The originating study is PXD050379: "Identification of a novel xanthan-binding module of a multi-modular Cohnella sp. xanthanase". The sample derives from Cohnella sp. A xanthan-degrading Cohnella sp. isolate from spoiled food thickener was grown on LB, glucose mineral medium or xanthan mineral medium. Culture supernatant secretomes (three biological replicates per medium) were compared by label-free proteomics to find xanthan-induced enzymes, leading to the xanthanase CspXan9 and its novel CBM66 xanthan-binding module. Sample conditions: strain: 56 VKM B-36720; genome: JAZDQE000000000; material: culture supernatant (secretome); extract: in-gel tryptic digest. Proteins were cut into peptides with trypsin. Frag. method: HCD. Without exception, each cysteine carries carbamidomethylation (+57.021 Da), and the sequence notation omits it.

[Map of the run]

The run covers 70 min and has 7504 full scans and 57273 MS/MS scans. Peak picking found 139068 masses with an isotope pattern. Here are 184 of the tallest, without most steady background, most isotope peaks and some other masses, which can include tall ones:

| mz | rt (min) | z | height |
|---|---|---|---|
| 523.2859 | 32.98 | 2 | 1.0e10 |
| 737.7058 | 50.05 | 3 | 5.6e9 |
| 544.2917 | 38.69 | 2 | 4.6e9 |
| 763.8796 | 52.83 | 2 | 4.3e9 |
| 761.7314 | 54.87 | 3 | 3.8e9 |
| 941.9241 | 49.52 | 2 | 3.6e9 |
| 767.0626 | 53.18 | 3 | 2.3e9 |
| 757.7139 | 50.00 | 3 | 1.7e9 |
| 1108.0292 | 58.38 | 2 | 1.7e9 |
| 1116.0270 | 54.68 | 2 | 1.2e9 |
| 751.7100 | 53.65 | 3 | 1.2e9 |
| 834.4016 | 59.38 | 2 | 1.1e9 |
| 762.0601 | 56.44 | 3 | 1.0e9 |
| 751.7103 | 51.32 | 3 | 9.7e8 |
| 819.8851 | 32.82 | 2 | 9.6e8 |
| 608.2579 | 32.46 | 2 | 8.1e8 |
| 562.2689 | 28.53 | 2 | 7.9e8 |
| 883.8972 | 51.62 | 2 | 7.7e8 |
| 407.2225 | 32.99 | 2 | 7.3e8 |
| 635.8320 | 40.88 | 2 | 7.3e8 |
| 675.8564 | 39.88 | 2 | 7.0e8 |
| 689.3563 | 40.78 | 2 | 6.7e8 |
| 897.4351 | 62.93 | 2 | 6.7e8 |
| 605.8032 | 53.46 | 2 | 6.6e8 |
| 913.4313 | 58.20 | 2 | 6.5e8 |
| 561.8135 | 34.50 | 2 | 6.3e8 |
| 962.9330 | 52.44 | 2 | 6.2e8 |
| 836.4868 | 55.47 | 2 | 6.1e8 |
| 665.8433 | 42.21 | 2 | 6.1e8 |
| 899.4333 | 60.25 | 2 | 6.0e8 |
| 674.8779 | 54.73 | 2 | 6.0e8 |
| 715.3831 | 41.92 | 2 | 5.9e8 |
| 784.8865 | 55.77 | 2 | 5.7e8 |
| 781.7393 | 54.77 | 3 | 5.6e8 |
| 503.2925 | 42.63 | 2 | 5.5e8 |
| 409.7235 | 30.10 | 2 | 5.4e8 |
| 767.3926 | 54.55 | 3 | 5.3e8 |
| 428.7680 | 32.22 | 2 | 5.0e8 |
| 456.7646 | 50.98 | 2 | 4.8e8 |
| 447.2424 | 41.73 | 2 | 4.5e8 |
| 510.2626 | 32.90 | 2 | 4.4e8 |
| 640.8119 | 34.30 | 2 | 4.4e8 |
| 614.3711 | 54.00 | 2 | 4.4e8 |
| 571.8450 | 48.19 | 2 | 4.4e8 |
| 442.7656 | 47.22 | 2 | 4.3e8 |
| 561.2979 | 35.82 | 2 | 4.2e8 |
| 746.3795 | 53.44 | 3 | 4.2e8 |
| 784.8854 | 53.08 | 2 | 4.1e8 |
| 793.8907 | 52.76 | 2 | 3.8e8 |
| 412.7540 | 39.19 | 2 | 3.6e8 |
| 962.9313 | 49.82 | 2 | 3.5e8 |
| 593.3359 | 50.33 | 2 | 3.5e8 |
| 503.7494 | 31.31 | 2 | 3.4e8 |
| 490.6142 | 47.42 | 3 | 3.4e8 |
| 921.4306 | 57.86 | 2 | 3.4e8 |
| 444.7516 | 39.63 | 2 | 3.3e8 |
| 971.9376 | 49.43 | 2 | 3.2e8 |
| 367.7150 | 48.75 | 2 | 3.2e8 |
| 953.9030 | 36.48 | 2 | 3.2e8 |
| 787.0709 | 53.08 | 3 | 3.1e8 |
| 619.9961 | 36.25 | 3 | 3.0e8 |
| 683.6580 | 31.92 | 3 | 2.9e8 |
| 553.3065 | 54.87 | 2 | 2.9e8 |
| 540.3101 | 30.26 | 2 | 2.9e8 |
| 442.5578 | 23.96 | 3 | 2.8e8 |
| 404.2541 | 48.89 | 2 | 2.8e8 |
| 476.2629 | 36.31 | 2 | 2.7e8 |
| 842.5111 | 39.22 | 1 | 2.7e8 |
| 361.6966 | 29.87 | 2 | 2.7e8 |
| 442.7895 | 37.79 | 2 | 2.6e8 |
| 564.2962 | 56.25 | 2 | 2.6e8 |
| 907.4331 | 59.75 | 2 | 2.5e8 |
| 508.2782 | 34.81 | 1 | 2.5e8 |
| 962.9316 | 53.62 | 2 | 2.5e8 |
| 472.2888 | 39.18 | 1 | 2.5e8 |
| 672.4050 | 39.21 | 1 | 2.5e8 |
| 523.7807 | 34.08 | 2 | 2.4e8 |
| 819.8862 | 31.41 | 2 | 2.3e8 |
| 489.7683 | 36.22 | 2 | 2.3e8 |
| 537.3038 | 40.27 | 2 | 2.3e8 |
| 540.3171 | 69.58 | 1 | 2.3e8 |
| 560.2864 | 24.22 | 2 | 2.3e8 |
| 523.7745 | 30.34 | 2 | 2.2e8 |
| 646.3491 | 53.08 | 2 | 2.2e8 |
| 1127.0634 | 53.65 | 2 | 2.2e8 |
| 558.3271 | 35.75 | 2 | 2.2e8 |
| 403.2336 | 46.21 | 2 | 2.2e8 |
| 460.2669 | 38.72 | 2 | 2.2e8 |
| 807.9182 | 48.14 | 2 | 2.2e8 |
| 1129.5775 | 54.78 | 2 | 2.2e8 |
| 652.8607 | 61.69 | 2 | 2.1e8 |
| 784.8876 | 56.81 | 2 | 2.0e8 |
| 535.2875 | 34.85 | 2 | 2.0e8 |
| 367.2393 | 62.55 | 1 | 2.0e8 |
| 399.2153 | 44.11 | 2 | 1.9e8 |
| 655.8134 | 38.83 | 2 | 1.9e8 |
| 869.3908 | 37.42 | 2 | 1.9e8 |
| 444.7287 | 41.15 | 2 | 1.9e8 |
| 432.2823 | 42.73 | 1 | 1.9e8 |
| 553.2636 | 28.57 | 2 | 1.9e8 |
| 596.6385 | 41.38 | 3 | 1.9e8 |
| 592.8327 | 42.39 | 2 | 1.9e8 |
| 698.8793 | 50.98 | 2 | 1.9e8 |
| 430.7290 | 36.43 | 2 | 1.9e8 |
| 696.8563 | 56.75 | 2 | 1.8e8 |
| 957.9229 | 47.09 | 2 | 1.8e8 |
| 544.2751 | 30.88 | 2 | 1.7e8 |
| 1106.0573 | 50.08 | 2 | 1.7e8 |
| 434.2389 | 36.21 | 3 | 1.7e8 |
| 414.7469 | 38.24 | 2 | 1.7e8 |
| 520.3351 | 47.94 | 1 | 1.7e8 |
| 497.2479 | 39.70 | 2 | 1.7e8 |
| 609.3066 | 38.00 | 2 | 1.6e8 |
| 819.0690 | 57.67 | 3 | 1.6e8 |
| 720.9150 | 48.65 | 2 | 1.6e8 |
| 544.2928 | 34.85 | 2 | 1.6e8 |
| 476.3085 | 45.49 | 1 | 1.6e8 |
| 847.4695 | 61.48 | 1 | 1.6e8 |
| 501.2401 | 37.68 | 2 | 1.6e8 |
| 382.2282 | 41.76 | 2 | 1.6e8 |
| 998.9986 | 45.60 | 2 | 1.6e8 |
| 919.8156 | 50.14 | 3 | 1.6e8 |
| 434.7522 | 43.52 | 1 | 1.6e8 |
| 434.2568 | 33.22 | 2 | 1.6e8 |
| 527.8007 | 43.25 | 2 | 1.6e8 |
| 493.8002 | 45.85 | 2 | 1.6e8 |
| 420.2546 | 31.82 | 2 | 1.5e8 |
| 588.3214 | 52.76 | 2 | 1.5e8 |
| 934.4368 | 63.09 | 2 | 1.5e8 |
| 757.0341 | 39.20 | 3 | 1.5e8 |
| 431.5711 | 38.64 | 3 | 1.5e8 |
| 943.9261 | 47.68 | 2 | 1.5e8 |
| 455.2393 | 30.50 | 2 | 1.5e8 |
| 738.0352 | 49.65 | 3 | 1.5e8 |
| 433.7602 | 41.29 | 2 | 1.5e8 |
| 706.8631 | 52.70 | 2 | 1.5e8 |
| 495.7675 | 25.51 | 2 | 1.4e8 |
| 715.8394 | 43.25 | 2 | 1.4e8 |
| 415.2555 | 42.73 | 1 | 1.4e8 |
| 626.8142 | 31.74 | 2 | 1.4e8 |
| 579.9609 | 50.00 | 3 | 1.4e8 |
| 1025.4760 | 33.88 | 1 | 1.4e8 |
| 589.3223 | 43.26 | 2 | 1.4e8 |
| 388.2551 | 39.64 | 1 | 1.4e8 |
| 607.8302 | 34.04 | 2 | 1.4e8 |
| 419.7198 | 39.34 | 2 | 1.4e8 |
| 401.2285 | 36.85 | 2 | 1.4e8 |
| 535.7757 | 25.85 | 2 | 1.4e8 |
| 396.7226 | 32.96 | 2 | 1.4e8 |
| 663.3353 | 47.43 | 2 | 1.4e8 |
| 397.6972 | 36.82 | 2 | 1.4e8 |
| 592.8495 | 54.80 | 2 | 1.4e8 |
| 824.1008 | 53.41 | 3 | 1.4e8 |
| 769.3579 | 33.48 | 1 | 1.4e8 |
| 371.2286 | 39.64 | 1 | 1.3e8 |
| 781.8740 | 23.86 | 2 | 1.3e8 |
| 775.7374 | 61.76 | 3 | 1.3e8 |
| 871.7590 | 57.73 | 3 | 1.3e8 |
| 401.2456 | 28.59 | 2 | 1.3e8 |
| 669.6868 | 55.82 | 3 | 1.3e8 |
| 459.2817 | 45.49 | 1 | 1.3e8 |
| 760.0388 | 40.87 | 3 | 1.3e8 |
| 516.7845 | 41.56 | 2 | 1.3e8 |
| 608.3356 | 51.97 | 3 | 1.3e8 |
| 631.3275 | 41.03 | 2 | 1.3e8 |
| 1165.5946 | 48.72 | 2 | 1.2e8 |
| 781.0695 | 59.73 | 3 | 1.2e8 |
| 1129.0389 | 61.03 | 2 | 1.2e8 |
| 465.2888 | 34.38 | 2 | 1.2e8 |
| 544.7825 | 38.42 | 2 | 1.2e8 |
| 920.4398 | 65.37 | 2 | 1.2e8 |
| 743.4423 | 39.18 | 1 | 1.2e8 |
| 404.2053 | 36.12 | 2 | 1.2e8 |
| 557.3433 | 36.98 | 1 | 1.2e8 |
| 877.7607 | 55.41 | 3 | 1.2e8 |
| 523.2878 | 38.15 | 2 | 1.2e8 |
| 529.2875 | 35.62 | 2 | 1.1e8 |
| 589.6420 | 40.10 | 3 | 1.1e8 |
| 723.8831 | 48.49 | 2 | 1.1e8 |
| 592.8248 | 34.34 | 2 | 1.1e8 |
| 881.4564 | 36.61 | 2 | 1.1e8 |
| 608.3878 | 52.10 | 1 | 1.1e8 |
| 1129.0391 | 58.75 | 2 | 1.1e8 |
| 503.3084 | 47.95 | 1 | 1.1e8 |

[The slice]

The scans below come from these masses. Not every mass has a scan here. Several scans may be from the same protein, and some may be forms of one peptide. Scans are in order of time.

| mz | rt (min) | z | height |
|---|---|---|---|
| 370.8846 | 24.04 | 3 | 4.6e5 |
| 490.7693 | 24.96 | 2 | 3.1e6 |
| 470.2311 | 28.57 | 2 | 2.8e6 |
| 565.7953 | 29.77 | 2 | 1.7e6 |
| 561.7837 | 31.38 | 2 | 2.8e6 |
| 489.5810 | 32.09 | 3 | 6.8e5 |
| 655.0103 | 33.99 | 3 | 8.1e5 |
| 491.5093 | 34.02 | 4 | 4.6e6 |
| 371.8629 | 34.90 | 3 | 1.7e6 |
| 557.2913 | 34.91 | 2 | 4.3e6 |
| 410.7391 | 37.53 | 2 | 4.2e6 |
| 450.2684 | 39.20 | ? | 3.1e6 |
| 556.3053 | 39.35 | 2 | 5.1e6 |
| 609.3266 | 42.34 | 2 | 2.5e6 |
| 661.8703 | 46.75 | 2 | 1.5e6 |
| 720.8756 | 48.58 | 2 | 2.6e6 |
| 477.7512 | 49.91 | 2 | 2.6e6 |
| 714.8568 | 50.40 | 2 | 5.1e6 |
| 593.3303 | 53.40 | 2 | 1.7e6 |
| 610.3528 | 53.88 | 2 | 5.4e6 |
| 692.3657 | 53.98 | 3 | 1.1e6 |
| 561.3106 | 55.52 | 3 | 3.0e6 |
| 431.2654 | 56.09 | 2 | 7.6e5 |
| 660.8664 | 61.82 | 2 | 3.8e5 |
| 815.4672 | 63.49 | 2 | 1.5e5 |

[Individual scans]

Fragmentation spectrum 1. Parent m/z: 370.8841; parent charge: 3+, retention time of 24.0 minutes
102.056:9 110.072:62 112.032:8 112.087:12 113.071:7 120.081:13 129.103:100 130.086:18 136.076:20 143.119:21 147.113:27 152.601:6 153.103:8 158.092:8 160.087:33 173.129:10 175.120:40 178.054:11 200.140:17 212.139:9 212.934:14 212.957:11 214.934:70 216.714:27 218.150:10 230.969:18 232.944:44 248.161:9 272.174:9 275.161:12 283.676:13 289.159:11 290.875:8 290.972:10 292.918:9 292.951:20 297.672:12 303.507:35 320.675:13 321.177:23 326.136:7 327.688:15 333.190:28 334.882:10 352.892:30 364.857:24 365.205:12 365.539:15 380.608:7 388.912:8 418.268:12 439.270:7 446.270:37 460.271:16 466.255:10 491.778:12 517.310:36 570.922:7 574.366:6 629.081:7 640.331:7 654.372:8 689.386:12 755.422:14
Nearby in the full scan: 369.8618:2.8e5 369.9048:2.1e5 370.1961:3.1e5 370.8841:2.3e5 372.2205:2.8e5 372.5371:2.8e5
Interpreted peaks: 175.120 y1 +R, 333.190 y3 +GT, 446.270 y4 +L, 517.310 y5 +A, 654.372 y6 +H, 327.688 y6++, 755.422 y7 +T, 491.778 y9++ +NL, 297.672 b5++, 158.092 y1-NH3, 113.071 b2-H2O++, 439.270 b4-H2O, 289.159 b5-NH3++, 110.072 immonium H, 112.087 immonium R-NH3
Likeliest peptide: KNLTHALGTR (confidence 99%)

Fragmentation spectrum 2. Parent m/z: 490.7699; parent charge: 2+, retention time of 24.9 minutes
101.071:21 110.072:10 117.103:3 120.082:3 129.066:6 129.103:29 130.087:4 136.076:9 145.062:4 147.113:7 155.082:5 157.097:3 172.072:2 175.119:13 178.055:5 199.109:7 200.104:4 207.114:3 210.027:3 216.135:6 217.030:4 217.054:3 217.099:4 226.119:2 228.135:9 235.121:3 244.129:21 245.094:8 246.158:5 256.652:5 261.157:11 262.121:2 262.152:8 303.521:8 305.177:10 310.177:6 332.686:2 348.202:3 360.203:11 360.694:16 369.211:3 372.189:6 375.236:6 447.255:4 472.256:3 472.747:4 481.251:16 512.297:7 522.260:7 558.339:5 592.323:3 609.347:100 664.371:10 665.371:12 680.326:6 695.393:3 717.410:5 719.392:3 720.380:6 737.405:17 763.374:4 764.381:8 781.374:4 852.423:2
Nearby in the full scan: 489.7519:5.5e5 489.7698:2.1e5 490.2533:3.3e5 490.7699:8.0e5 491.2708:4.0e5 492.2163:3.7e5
Interpreted peaks: 175.119 y1 +R, 262.152 y2 +S, 375.236 y3 +I, 512.297 y4 +H, 256.652 y4++, 609.347 y5 +P, 305.177 y5++, 737.405 y6 +Q, 369.211 y6++, 447.255 y8++ +GV, 145.062 b2 +SG, 244.129 b3 +V, 372.189 b4 +Q, 719.392 b7 +PHI, 592.323 y5-NH3, 720.380 y6-NH3, 360.203 y6-H2O++, 360.694 y6-NH3++, 226.119 b3-H2O, 216.135 a3, 129.103 GV-CO internal, 157.097 GV internal, 228.135 VQ internal, 235.121 PH internal, 348.202 PHI internal, 101.071 immonium Q, 110.072 immonium H
Likeliest peptide: SGVQPHISR (confidence 99%)

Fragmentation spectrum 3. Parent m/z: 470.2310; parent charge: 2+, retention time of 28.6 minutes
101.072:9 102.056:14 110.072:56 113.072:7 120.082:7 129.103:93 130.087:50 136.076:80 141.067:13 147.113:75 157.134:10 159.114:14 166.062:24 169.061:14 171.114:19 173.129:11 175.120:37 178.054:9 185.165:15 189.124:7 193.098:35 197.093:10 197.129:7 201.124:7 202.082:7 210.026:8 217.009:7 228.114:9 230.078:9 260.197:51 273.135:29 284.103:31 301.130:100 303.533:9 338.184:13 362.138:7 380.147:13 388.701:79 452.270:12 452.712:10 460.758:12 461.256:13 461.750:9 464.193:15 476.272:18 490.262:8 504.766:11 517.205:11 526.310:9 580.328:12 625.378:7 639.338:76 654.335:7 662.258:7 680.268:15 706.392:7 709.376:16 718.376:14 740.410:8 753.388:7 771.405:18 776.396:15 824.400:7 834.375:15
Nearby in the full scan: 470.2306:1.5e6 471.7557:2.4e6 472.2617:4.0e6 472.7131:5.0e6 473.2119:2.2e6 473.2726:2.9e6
Interpreted peaks: 147.113 y1 +K, 260.197 y2 +L, 476.272 y4 +SE, 639.338 y5 +Y, 776.396 y6 +H, 388.701 y6++, 301.130 b2 +YH, 464.193 b3 +Y, 680.268 b5 +SE, 129.103 y1-H2O, 130.087 y1-NH3, 662.258 b5-H2O, 273.135 a2, 362.138 YSE-H2O internal, 380.147 YSE internal, 517.205 HYSE internal, 102.056 immonium E, 110.072 immonium H, 136.076 immonium Y
Likeliest peptide: YHYSELK (confidence 90%)

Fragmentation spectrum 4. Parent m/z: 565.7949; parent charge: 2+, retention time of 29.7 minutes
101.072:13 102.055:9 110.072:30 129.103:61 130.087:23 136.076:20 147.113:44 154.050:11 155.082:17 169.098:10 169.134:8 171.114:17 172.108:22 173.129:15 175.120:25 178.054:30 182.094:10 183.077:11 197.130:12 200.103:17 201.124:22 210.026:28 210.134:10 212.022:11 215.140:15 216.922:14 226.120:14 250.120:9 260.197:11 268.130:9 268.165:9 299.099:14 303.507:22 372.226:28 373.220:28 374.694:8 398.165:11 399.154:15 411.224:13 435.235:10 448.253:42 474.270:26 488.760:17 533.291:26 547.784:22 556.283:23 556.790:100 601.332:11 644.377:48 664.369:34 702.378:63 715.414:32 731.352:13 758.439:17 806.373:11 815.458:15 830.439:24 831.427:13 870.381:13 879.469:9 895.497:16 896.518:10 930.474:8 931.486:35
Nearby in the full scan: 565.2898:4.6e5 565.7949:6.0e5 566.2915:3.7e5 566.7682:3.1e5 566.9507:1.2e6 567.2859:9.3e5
Interpreted peaks: 147.113 y1 +K, 260.197 y2 +I, 758.439 y7, 895.497 y8 +H, 448.253 y8++, 870.381 b8, 129.103 y1-H2O, 130.087 y1-NH3, 533.291 precursor-CH4SO++, 556.283 precursor-H2O++, 102.055 immonium E, 110.072 immonium H, 556.790 precursor-H2O++ M+1
Likeliest peptide: SM[Oxidation]HGVENVIK isolated at M+1 (confidence 50%); else something unlisted (confidence 50%)

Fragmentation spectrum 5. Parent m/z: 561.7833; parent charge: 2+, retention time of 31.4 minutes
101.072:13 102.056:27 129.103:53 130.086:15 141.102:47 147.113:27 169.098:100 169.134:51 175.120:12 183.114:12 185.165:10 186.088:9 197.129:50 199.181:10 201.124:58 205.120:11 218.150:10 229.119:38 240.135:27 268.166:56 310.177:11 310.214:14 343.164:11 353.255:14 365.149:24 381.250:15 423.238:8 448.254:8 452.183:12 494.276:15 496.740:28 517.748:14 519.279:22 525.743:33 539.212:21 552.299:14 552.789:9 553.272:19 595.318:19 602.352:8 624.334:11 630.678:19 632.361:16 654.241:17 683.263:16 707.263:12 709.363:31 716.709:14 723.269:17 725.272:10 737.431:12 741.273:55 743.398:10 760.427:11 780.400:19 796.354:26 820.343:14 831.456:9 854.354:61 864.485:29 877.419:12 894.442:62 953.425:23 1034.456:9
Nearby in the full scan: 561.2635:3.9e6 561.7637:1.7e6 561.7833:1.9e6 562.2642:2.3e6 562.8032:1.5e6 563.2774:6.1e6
Interpreted peaks: 175.120 y1 +R, 423.238 y3 +FT, 494.276 y4 +A, 595.318 y5 +T, 709.363 y6 +N, 780.400 y7 +A, 894.442 y8 +N, 229.119 b2 +VE, 343.164 b3 +N, 877.419 y8-NH3, 201.124 a2, 553.272 precursor-NH3++, 102.056 immonium E
Likeliest peptide: VENANTAFTR (confidence 99%)

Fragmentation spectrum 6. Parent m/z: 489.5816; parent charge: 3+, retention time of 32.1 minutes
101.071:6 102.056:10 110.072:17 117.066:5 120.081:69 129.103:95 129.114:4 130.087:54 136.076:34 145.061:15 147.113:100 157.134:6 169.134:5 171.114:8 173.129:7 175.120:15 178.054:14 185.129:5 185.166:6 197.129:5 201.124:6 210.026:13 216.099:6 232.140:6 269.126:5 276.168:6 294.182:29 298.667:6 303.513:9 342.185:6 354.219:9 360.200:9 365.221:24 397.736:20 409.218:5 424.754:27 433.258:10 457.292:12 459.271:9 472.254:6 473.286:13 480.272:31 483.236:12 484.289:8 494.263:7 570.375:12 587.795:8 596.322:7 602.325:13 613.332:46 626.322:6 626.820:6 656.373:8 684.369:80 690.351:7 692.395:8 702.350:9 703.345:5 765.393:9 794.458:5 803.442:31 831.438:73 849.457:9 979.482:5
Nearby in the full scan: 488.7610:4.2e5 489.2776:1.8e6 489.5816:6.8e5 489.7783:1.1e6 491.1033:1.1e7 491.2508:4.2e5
Interpreted peaks: 175.120 y1 +R, 232.140 y2 +G, 360.200 y3 +Q, 473.286 y4 +L, 602.325 y5 +E, 765.393 y6 +Y, 979.482 y8 +DV, 626.322 y11++ +SGK, 690.351 y13++ +GA, 145.061 b2 +SG, 216.099 b3 +A, 702.350 b8, 117.066 a2, 101.071 immonium Q, 102.056 immonium E, 129.114 immonium R, 136.076 immonium Y, 626.820 y11++ M+1
Likeliest peptide: SGASGKDVYELQGR (confidence 90%)

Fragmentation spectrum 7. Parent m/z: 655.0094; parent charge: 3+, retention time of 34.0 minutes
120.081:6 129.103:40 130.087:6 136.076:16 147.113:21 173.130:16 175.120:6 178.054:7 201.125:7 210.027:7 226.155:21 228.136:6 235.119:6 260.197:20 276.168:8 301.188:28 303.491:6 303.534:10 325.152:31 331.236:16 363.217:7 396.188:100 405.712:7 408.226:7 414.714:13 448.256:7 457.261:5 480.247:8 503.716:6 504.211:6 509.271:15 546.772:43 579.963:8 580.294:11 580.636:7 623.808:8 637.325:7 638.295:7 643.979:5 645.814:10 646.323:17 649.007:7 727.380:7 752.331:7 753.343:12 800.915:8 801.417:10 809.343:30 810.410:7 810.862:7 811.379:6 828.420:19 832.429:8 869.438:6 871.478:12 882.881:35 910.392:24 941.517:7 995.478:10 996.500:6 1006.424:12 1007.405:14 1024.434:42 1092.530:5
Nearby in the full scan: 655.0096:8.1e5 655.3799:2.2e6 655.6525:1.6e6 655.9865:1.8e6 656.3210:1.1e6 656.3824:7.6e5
Interpreted peaks: 147.113 y1 +K, 301.188 y3 +PG, 448.256 y4 +F, 995.478 y9, 1092.530 y10 +P, 546.772 y10++, 800.915 y15++, 869.438 y16++ +H, 579.963 y16+++, 226.155 b2 +KP, 363.217 b3 +H, 871.478 b8, 129.103 y1-H2O, 130.087 y1-NH3, 649.007 precursor-H2O+++, 509.271 PDKPA internal, 120.081 immonium F, 136.076 immonium Y, 580.294 y16+++ M+1, 801.417 y15++ M+1
Likeliest peptide: KPHPDKPAPPDYTAFPGK (confidence 90%)

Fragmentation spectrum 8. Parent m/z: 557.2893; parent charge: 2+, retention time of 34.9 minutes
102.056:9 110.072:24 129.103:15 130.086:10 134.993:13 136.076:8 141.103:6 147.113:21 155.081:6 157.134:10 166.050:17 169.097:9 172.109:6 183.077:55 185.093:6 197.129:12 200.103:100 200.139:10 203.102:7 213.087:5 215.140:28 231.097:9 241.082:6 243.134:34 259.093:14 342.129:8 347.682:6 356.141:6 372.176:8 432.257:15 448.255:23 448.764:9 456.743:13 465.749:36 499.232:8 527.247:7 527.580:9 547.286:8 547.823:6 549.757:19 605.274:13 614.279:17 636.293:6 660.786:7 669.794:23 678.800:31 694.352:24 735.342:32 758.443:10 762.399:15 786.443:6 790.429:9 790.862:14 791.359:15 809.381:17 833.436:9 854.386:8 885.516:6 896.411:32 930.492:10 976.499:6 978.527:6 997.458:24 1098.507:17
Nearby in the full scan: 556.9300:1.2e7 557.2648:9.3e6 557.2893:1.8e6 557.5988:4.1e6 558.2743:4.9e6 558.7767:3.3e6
Interpreted peaks: 147.113 y1 +K, 758.443 y7, 448.255 y8++ +H, 356.141 b3 +SMH, 854.386 b8, 129.103 y1-H2O, 130.086 y1-NH3, 102.056 immonium E, 110.072 immonium H
Likeliest peptide: SMHGVENVIK (confidence 90%)
Likely co-fragmented peptide: AQIEETTSDFDREK, charge 3, m/z 556.93; its peaks: 200.103 b2, 432.257 y3, 547.286 y4, 694.352 y5, 809.381 y6, 896.411 y7, 997.458 y8, 1098.507 y9

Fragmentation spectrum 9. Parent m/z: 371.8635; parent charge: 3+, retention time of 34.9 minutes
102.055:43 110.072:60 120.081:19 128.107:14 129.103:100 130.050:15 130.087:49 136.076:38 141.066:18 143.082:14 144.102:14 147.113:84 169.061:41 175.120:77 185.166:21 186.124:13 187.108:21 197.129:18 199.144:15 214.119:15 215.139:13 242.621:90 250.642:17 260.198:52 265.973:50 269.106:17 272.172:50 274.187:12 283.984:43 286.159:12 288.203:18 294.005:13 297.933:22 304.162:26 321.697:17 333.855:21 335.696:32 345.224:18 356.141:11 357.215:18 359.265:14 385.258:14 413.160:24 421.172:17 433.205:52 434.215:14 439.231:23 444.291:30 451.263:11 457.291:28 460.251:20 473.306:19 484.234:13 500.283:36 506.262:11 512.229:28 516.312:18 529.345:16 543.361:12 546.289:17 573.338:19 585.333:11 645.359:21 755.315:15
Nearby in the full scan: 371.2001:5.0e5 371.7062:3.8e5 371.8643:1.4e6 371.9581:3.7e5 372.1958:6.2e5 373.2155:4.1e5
Interpreted peaks: 147.113 y1 +K, 260.198 y2 +I, 359.265 y3 +V, 473.306 y4 +N, 356.141 b3 +SMH, 413.160 b4 +G, 512.229 b5 +V, 755.315 b7 +EN, 484.234 b9++ +VI, 129.103 y1-H2O, 130.087 y1-NH3, 585.333 y5-NH3, 102.055 immonium E, 110.072 immonium H
Likeliest peptide: SMHGVENVIK (confidence 99%)

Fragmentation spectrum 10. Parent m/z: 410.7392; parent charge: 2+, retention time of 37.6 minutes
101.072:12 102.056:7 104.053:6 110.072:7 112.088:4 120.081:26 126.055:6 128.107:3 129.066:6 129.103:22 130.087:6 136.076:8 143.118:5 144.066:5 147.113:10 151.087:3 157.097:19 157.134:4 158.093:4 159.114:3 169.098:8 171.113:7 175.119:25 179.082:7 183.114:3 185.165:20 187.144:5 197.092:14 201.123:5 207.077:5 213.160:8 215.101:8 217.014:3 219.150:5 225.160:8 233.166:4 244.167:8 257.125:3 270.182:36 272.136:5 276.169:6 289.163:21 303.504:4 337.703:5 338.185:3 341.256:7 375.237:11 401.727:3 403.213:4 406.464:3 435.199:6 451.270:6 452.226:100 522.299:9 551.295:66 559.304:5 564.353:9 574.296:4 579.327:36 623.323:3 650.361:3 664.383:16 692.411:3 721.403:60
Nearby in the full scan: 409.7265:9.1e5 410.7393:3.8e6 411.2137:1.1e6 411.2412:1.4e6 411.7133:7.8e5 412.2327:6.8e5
Interpreted peaks: 175.119 y1 +R, 289.163 y3 +GG, 452.226 y4 +Y, 551.295 y5 +V, 664.383 y6 +L, 721.403 y7 +G, 157.097 b2 +VG, 270.182 b3 +L, 158.093 y1-NH3, 272.136 y3-NH3, 435.199 y4-NH3, 129.103 a2, 143.118 GL-CO internal, 171.113 GL internal, 185.165 LV-CO internal, 213.160 LV internal, 112.088 immonium R-NH3, 136.076 immonium Y
Likeliest peptide: VGLVYGGR (confidence 99%)

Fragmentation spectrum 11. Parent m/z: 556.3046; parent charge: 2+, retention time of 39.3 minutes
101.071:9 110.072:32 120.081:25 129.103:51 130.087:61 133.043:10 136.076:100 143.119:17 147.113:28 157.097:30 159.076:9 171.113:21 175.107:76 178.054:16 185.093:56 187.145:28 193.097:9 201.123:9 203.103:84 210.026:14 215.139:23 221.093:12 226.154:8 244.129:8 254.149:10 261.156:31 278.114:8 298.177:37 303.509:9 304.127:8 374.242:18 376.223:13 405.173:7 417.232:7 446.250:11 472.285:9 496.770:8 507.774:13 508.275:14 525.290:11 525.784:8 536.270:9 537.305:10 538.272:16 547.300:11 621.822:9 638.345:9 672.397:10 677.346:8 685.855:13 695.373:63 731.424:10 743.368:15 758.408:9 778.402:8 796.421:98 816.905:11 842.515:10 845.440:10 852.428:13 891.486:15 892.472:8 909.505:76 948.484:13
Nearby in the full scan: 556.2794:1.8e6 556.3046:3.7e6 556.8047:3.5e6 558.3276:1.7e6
Interpreted peaks: 147.113 y1 +K, 261.156 y2 +N, 374.242 y3 +L, 537.305 y4 +Y, 695.373 y6 +GT, 796.421 y7 +T, 909.505 y8 +L, 203.103 b2 +TT, 417.232 b4 +LT, 129.103 y1-H2O, 130.087 y1-NH3, 244.129 y2-NH3, 892.472 y8-NH3, 446.250 y8-H2O++, 496.770 y9-H2O++, 185.093 b2-H2O, 298.177 b3-H2O, 175.107 a2, 547.300 precursor-H2O++, 159.076 TG internal, 187.145 TL-CO internal, 215.139 TL internal, 136.076 immonium Y
Likeliest peptide: TTLTGTYLNK (confidence 99%)

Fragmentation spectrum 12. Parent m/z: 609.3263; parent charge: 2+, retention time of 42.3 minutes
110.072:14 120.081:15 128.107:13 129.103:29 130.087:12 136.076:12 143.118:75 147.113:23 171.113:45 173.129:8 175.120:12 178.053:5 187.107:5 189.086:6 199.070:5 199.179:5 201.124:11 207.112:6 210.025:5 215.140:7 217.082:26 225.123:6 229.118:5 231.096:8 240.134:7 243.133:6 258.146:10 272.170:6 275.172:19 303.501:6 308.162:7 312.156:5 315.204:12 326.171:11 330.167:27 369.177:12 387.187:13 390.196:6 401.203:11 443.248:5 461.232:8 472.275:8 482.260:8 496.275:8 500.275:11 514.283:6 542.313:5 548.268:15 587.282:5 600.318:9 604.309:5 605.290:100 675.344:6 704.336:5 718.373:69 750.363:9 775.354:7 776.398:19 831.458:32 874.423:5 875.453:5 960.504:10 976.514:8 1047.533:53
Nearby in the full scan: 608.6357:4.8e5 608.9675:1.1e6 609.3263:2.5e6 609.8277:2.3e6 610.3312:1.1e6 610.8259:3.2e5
Interpreted peaks: 147.113 y1 +K, 275.172 y3 +GA, 390.196 y4 +D, 461.232 y5 +A, 548.268 y6 +S, 605.290 y7 +G, 718.373 y8 +L, 831.458 y9 +L, 960.504 y10 +E, 1047.533 y11 +S, 171.113 b2 +AV, 258.146 b3 +S, 387.187 b4 +E, 500.275 b5 +L, 129.103 y1-H2O, 130.087 y1-NH3, 201.124 y2-NH3, 587.282 y7-H2O, 240.134 b3-H2O, 369.177 b4-H2O, 482.260 b5-H2O, 143.118 a2, 472.275 a5, 600.318 precursor-H2O++, 187.107 VS internal, 189.086 SE-CO internal, 199.070 SE-H2O internal, 215.140 EL-CO internal, 217.082 SE internal, 225.123 EL-H2O internal, 243.133 EL internal, 312.156 SEL-H2O internal, 330.167 SEL internal, 443.248 SELL internal
Likeliest peptide: AVSELLGSADGAK (confidence 99%)

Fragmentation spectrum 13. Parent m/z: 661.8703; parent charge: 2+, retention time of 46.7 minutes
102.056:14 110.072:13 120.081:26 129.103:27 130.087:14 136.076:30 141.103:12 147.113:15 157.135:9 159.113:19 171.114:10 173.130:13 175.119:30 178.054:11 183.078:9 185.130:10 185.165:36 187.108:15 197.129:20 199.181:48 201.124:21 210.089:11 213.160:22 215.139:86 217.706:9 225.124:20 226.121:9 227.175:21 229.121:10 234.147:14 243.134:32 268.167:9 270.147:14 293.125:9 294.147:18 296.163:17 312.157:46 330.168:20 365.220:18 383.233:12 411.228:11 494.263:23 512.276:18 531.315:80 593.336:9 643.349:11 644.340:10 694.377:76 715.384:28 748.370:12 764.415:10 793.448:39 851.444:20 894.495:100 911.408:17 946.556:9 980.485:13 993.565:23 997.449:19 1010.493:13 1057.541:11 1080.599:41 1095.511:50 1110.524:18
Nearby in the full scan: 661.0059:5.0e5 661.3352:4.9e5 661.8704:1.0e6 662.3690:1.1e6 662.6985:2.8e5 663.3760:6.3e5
Interpreted peaks: 147.113 y1 +K, 234.147 y2 +S, 531.315 y5 +PTV, 694.377 y6 +Y, 793.448 y7 +V, 894.495 y8 +T, 993.565 y9 +V, 1080.599 y10 +S, 243.134 b2 +EL, 330.168 b3 +S, 129.103 y1-H2O, 130.087 y1-NH3, 225.124 b2-H2O, 312.157 b3-H2O, 411.228 b4-H2O, 512.276 b5-H2O, 102.056 a1, 215.139 a2, 159.113 SV-CO internal, 173.130 LS-CO internal, 187.108 SV internal, 201.124 LS internal, 136.076 immonium Y
Likeliest peptide: ELSVTVYPTVSK (confidence 90%)

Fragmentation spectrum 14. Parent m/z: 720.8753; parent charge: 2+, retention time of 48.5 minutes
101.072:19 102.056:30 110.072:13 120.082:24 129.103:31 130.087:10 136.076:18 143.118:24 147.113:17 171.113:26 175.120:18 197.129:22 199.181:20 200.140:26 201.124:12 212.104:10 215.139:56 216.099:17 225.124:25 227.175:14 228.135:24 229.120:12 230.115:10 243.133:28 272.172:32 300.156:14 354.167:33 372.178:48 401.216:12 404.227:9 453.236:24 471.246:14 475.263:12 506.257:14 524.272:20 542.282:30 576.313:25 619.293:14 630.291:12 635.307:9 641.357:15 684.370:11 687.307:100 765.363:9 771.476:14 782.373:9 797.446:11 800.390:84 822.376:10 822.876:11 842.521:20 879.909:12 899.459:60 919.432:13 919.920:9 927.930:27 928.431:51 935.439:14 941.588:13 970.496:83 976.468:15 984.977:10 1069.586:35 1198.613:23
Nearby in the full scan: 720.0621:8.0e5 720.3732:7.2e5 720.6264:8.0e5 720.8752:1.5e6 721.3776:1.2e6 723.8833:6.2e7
Interpreted peaks: 175.120 y1 +R, 272.172 y2 +P, 401.216 y3 +E, 630.291 y5 +ND, 687.307 y6 +G, 800.390 y7 +L, 899.459 y8 +V, 970.496 y9 +A, 1198.613 y11 +EV, 243.133 b2 +EI, 372.178 b3 +E, 471.246 b4 +V, 542.282 b5 +A, 641.357 b6 +V, 225.124 b2-H2O, 354.167 b3-H2O, 453.236 b4-H2O, 524.272 b5-H2O, 102.056 a1, 215.139 a2, 143.118 VA-CO internal, 171.113 VA internal, 201.124 EV-CO internal, 229.120 EV internal, 300.156 EVA internal
Likeliest peptide: EIEVAVLGNDEPR (confidence 99%)

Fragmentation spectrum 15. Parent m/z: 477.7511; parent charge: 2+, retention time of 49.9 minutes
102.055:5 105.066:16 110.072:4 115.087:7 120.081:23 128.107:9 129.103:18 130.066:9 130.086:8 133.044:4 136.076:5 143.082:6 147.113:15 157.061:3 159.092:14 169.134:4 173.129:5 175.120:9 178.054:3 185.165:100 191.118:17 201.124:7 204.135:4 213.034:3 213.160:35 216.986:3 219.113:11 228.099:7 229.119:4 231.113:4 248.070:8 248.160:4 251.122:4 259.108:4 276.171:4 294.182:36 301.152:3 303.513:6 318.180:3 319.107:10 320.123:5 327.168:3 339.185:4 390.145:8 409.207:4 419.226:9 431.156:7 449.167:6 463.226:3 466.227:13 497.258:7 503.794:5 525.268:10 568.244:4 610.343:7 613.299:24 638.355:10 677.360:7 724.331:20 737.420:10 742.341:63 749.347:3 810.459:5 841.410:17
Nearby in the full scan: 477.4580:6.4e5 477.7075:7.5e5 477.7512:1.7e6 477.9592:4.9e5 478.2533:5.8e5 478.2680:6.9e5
Interpreted peaks: 147.113 y1 +K, 294.182 y2 +F, 409.207 y3 +D, 466.227 y4 +G, 613.299 y5 +F, 742.341 y6 +E, 841.410 y7 +V, 213.160 b2 +LV, 129.103 y1-H2O, 130.086 y1-NH3, 276.171 y2-H2O, 724.331 y6-H2O, 185.165 a2, 201.124 VE-CO internal, 229.119 VE internal, 320.123 FGD internal, 449.167 EFGD internal, 102.055 immonium E, 120.081 immonium F
Likeliest peptide: LVEFGDFK (confidence 99%)

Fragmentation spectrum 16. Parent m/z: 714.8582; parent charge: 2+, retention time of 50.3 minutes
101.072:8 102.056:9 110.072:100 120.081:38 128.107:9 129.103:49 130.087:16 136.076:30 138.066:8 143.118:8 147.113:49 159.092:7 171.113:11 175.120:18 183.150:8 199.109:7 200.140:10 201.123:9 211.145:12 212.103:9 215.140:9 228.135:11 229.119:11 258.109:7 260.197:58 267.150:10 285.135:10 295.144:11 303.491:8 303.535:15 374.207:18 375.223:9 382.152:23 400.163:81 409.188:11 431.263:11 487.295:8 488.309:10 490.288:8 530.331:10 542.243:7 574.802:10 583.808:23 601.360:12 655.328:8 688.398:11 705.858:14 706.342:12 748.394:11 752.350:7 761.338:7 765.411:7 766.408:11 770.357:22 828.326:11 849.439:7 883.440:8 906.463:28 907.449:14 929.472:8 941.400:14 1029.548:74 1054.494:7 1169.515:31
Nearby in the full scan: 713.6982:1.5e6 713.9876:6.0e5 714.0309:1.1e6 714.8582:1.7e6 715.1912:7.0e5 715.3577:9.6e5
Interpreted peaks: 147.113 y1 +K, 375.223 y3 +EV, 488.309 y4 +I, 1029.548 y9, 583.808 y10++ +H, 400.163 b3 +DFH, 828.326 b7, 941.400 b8 +I, 1054.494 b9 +I, 129.103 y1-H2O, 130.087 y1-NH3, 574.802 y10-H2O++, 382.152 b3-H2O, 705.858 precursor-H2O++, 706.342 precursor-NH3++, 201.123 EV-CO internal, 215.140 TI internal, 229.119 EV internal, 285.135 FH internal, 542.243 PDDTI internal, 655.328 PDDTII internal, 102.056 immonium E, 110.072 immonium H, 120.081 immonium F
Likeliest peptide: DFHPDDTIIEVK (confidence 99%)

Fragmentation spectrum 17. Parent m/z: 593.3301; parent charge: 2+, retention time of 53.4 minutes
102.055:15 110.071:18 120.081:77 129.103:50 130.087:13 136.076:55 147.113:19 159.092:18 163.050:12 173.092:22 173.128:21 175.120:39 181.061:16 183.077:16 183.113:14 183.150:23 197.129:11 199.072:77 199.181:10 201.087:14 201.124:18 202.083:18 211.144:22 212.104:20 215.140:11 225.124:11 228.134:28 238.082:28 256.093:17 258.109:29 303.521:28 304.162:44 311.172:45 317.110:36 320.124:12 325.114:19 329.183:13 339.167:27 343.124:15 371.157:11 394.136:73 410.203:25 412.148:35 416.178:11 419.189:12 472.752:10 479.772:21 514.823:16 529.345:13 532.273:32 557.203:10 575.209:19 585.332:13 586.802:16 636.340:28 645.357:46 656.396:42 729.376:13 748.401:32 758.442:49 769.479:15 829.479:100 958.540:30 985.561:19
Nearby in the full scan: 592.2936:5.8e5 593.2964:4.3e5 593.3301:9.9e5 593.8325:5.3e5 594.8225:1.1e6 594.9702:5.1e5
Interpreted peaks: 147.113 y1 +K, 656.396 y6, 769.479 y7 +I, 202.083 b2 +SN, 317.110 b3 +D, 416.178 b4 +V, 129.103 y1-H2O, 130.087 y1-NH3, 102.055 immonium E
Likeliest peptide: SNDVIPEILGK isolated at M+1 (confidence 70%); else something unlisted (confidence 30%)

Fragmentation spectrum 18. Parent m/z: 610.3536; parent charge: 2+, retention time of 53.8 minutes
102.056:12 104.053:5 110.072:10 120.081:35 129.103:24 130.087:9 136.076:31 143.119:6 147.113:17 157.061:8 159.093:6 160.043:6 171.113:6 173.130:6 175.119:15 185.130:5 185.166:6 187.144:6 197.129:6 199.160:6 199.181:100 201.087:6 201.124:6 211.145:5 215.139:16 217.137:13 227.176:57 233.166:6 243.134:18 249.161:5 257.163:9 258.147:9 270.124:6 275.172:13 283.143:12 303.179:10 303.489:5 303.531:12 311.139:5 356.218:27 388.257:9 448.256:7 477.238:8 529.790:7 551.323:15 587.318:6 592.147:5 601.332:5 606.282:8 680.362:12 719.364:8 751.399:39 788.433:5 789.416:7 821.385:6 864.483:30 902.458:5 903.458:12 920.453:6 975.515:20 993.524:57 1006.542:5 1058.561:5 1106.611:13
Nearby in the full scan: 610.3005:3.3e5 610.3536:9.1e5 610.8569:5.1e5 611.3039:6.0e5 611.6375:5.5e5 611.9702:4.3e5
Interpreted peaks: 147.113 y1 +K, 275.172 y2 +Q, 388.257 y3 +I, 551.323 y4 +Y, 680.362 y5 +E, 751.399 y6 +A, 864.483 y7 +I, 993.524 y8 +E, 1106.611 y9 +L, 227.176 b2 +IL, 356.218 b3 +E, 129.103 y1-H2O, 130.087 y1-NH3, 257.163 y2-H2O, 258.147 y2-NH3, 975.515 y8-H2O, 199.181 a2, 185.130 IA internal, 201.087 AE internal, 215.139 LE-CO internal, 243.134 LE internal, 477.238 IAEY internal, 102.056 immonium E, 136.076 immonium Y
Likeliest peptide: ILEIAEYIQK (confidence 99%)

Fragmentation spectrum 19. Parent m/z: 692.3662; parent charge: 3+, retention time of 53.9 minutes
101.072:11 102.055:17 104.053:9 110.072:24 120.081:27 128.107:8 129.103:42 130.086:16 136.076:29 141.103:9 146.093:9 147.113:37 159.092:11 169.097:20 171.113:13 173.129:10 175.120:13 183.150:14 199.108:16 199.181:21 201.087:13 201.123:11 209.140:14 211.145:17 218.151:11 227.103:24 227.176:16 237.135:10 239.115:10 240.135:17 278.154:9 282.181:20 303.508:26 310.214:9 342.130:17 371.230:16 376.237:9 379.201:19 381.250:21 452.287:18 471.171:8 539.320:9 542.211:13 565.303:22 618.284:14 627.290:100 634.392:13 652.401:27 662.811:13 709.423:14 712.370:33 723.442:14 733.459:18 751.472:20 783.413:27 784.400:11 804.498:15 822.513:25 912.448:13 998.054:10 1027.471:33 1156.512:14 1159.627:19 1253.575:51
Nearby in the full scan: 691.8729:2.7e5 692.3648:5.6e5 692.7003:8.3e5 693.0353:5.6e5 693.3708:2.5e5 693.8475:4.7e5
Interpreted peaks: 147.113 y1 +K, 278.154 y2 +M, 379.201 y3 +T, 565.303 y5 +SV, 712.370 y6 +F, 783.413 y7 +A, 912.448 y8 +E, 1027.471 y9 +D, 1156.512 y10 +E, 1253.575 y11 +P, 627.290 y11++, 662.811 y12++ +A, 371.230 b3 +E[Methyl]KV, 539.320 b5 +PA, 652.401 b6 +L, 751.472 b7 +V, 376.237 b7++, 822.513 b8 +A, 129.103 y1-H2O, 130.086 y1-NH3, 618.284 y11-H2O++, 634.392 b6-H2O, 733.459 b7-H2O, 804.498 b8-H2O, 141.103 PA-CO internal, 169.097 PA internal, 171.113 VA internal, 173.129 VT-CO internal, 199.108 PE-CO internal, 201.087 EA internal, 201.123 VT internal, 227.103 PE internal, 282.181 PAL internal, 342.130 PED internal, 381.250 VPAL internal, 452.287 PALVA internal, 471.171 PEDE internal, 542.211 PEDEA internal, 102.055 immonium E, 104.053 immonium M, 120.081 immonium F
Likeliest peptide: E[Methyl]KVPALVAPEDEAFSVTMK (confidence 50%); else EK[Methyl]VPALVAPEDEAFSVTMK (confidence 25%); else something unlisted (confidence 25%)

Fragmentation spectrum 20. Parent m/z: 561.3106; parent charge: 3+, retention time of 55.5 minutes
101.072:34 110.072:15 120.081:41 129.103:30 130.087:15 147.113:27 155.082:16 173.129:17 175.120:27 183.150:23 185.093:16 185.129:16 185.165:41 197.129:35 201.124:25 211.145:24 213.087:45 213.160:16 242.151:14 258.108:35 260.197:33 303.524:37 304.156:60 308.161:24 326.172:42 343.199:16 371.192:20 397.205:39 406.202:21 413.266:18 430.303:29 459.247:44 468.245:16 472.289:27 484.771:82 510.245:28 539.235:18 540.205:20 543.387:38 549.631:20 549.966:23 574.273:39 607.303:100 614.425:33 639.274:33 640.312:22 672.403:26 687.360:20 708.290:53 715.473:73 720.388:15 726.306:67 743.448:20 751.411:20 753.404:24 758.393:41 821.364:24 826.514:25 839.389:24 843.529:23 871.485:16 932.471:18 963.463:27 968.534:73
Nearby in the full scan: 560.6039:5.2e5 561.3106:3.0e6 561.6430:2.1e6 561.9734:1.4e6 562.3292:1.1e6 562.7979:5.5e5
Interpreted peaks: 147.113 y1 +K, 260.197 y2 +L, 430.303 y4 +AV, 543.387 y5 +L, 614.425 y6 +A, 715.473 y7 +T, 843.529 y8 +Q, 540.205 b5, 639.274 b6 +V, 726.306 b7 +S, 839.389 b8 +L, 129.103 y1-H2O, 130.087 y1-NH3, 413.266 y8-H2O++, 708.290 b7-H2O, 343.199 LQT internal, 101.072 immonium Q, 110.072 immonium H
Likeliest peptide: SGEHEVSLQTALAVLK (confidence 99%)

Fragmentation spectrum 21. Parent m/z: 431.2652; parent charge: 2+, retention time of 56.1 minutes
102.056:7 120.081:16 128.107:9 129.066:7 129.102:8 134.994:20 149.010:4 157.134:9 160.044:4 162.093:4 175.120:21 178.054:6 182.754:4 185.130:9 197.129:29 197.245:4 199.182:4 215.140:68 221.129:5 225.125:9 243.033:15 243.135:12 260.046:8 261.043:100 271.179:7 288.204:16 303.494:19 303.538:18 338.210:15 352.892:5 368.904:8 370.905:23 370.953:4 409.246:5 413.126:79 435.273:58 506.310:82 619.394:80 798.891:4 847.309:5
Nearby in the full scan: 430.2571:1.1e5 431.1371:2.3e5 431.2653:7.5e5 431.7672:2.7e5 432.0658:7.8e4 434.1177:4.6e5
Interpreted peaks: 175.120 y1 +R, 288.204 y2 +L, 435.273 y3 +F, 506.310 y4 +A, 619.394 y5 +L, 243.135 b2 +EI, 271.179 y2-NH3, 225.125 b2-H2O, 338.210 b3-H2O, 409.246 b4-H2O, 102.056 a1, 215.140 a2, 157.134 LA-CO internal, 185.130 LA internal, 120.081 immonium F
Likeliest peptide: EILAFLR (confidence 98%)

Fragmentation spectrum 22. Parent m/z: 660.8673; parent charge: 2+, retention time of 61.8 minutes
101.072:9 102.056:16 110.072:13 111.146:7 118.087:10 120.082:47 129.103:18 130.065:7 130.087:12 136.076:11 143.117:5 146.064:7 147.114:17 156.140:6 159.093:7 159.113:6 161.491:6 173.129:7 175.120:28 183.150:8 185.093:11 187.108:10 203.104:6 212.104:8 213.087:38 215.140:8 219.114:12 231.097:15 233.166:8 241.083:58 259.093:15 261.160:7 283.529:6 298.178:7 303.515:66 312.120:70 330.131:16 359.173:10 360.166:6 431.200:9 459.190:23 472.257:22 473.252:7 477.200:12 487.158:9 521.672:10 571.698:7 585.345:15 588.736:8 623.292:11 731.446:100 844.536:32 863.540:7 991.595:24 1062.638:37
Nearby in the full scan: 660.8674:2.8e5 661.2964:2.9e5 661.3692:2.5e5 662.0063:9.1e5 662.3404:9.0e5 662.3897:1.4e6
Interpreted peaks: 147.114 y1 +K, 731.446 y6, 844.536 y7 +I, 991.595 y8 +F, 1062.638 y9 +A, 259.093 b2 +[Acetyl]-SE, 330.131 b3 +A, 477.200 b4 +F, 129.103 y1-H2O, 130.087 y1-NH3, 241.083 b2-H2O, 312.120 b3-H2O, 459.190 b4-H2O, 102.056 a1, 231.097 a2, 212.104 PN internal, 219.114 AF internal, 233.166 FI-CO internal, 261.160 FI internal, 359.173 PNF internal, 472.257 FIPN internal, 585.345 PNFLL internal, 120.082 immonium F
Likeliest peptide: [Acetyl]-SEAFIPNFLLK (confidence 65%); else something unlisted (confidence 35%)

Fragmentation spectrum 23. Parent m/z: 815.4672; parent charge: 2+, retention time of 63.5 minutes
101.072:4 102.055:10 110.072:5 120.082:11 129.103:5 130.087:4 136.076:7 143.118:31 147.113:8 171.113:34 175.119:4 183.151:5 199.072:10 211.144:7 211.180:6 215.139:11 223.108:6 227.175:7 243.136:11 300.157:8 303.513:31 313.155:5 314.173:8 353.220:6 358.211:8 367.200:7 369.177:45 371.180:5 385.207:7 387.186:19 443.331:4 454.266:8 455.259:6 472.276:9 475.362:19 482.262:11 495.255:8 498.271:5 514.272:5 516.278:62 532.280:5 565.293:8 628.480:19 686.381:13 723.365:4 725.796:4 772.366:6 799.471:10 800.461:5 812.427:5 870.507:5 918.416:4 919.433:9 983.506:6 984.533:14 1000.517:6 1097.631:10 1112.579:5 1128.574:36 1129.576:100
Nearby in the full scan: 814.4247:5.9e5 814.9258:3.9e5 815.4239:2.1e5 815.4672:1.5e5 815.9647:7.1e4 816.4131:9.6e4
Interpreted peaks: 147.113 y1 +K, 516.278 y5, 686.381 y7 +GI, 799.471 y8 +L, 870.507 y9 +A, 984.533 y10 +N, 1097.631 y11 +L, 243.136 b2 +EL, 314.173 b3 +A, 385.207 b4 +A, 532.280 b5 +F, 129.103 y1-H2O, 130.087 y1-NH3, 498.271 y5-H2O, 367.200 b4-H2O, 514.272 b5-H2O, 812.427 b8-H2O, 983.506 b10-NH3, 102.055 a1, 215.139 a2, 120.082 immonium F
Likeliest peptide: ELAAFLNALGIPNTGK isolated at M+1 (confidence 90%)

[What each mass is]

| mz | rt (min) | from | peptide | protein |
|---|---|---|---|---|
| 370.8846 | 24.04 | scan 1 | KNLTHALGTR | ligA |
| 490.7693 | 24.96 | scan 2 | SGVQPHISR | aroF |
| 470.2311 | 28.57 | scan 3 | YHYSELK | Ig-like domain-containing protein (A0ABT6TBD4) |
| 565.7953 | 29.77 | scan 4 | SM[Oxidation]HGVENVIK isolated at M+1 (uncertain) | aroF, if the peptide is right |
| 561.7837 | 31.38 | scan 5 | VENANTAFTR | purQ |
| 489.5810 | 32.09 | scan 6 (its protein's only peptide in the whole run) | SGASGKDVYELQGR | sleB (rests on one peptide) |
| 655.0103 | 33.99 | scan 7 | KPHPDKPAPPDYTAFPGK | C-type cytochrome (A0ABT6TF90) |
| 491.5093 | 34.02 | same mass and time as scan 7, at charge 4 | KPHPDKPAPPDYTAFPGK | C-type cytochrome (A0ABT6TF90) |
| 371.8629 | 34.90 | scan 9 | SMHGVENVIK | aroF |
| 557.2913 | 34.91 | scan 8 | SMHGVENVIK | aroF |
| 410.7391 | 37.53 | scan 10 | VGLVYGGR | ddl |
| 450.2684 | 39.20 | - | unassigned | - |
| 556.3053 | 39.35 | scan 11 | TTLTGTYLNK | Ig-like domain-containing protein (A0ABT6TBD4) |
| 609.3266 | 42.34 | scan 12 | AVSELLGSADGAK | purQ |
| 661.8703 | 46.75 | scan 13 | ELSVTVYPTVSK | Ig-like domain-containing protein (A0ABT6TBD4) |
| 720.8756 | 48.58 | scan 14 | EIEVAVLGNDEPR | ddl |
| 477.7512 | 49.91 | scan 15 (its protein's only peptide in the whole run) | LVEFGDFK | Thioredoxin domain-containing protein (A0ABT6TID3) (rests on one peptide) |
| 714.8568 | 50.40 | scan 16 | DFHPDDTIIEVK | aroF |
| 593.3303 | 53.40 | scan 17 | SNDVIPEILGK isolated at M+1 (uncertain) | ligA, if the peptide is right |
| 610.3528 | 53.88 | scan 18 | ILEIAEYIQK | aroF |
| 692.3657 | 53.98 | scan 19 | E[Methyl]KVPALVAPEDEAFSVTMK (only a guess) | C-type cytochrome (A0ABT6TF90), if the peptide is right |
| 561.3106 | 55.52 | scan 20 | SGEHEVSLQTALAVLK | ddl |
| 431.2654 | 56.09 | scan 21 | EILAFLR | ligA |
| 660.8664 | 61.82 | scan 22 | [Acetyl]-SEAFIPNFLLK (uncertain) | C-type cytochrome (A0ABT6TF90), if the peptide is right |
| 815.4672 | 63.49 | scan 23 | ELAAFLNALGIPNTGK isolated at M+1 | ligA |

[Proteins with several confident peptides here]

- Scans 1, 21 and 23: 3 peptides of DNA ligase (ligA, A0ABT6TU96, Cohnella hashimotonis). These scans cover residues 244-250, 370-379 and 507-522 of its 678 residues. Scan 17 may belong here too.
- Scans 2, 8, 9, 16 and 18: 4 peptides of 3-deoxy-7-phosphoheptulonate synthase (aroF, A0ABT6TCX7, Cohnella hashimotonis). These scans cover residues 14-32, 55-64 and 75-86 of its 353 residues. Scan 4 may belong here too.
- Scans 3, 11 and 13: 3 peptides of Ig-like domain-containing protein (KB449_04175, A0ABT6TBD4, Cohnella hashimotonis). These scans cover residues 135-141, 399-410 and 560-569 of its 747 residues.
- Scans 5 and 12: 2 peptides of Phosphoribosylformylglycinamidine synthase subunit PurQ (purQ, A0ABT6TN01, Cohnella hashimotonis). These scans cover residues 119-128 and 199-211 of its 230 residues.
- Scans 10, 14 and 20: 3 peptides of D-alanine--D-alanine ligase (ddl, A0ABT6TN48, Cohnella hashimotonis). These scans cover residues 9-32 and 239-251 of its 375 residues.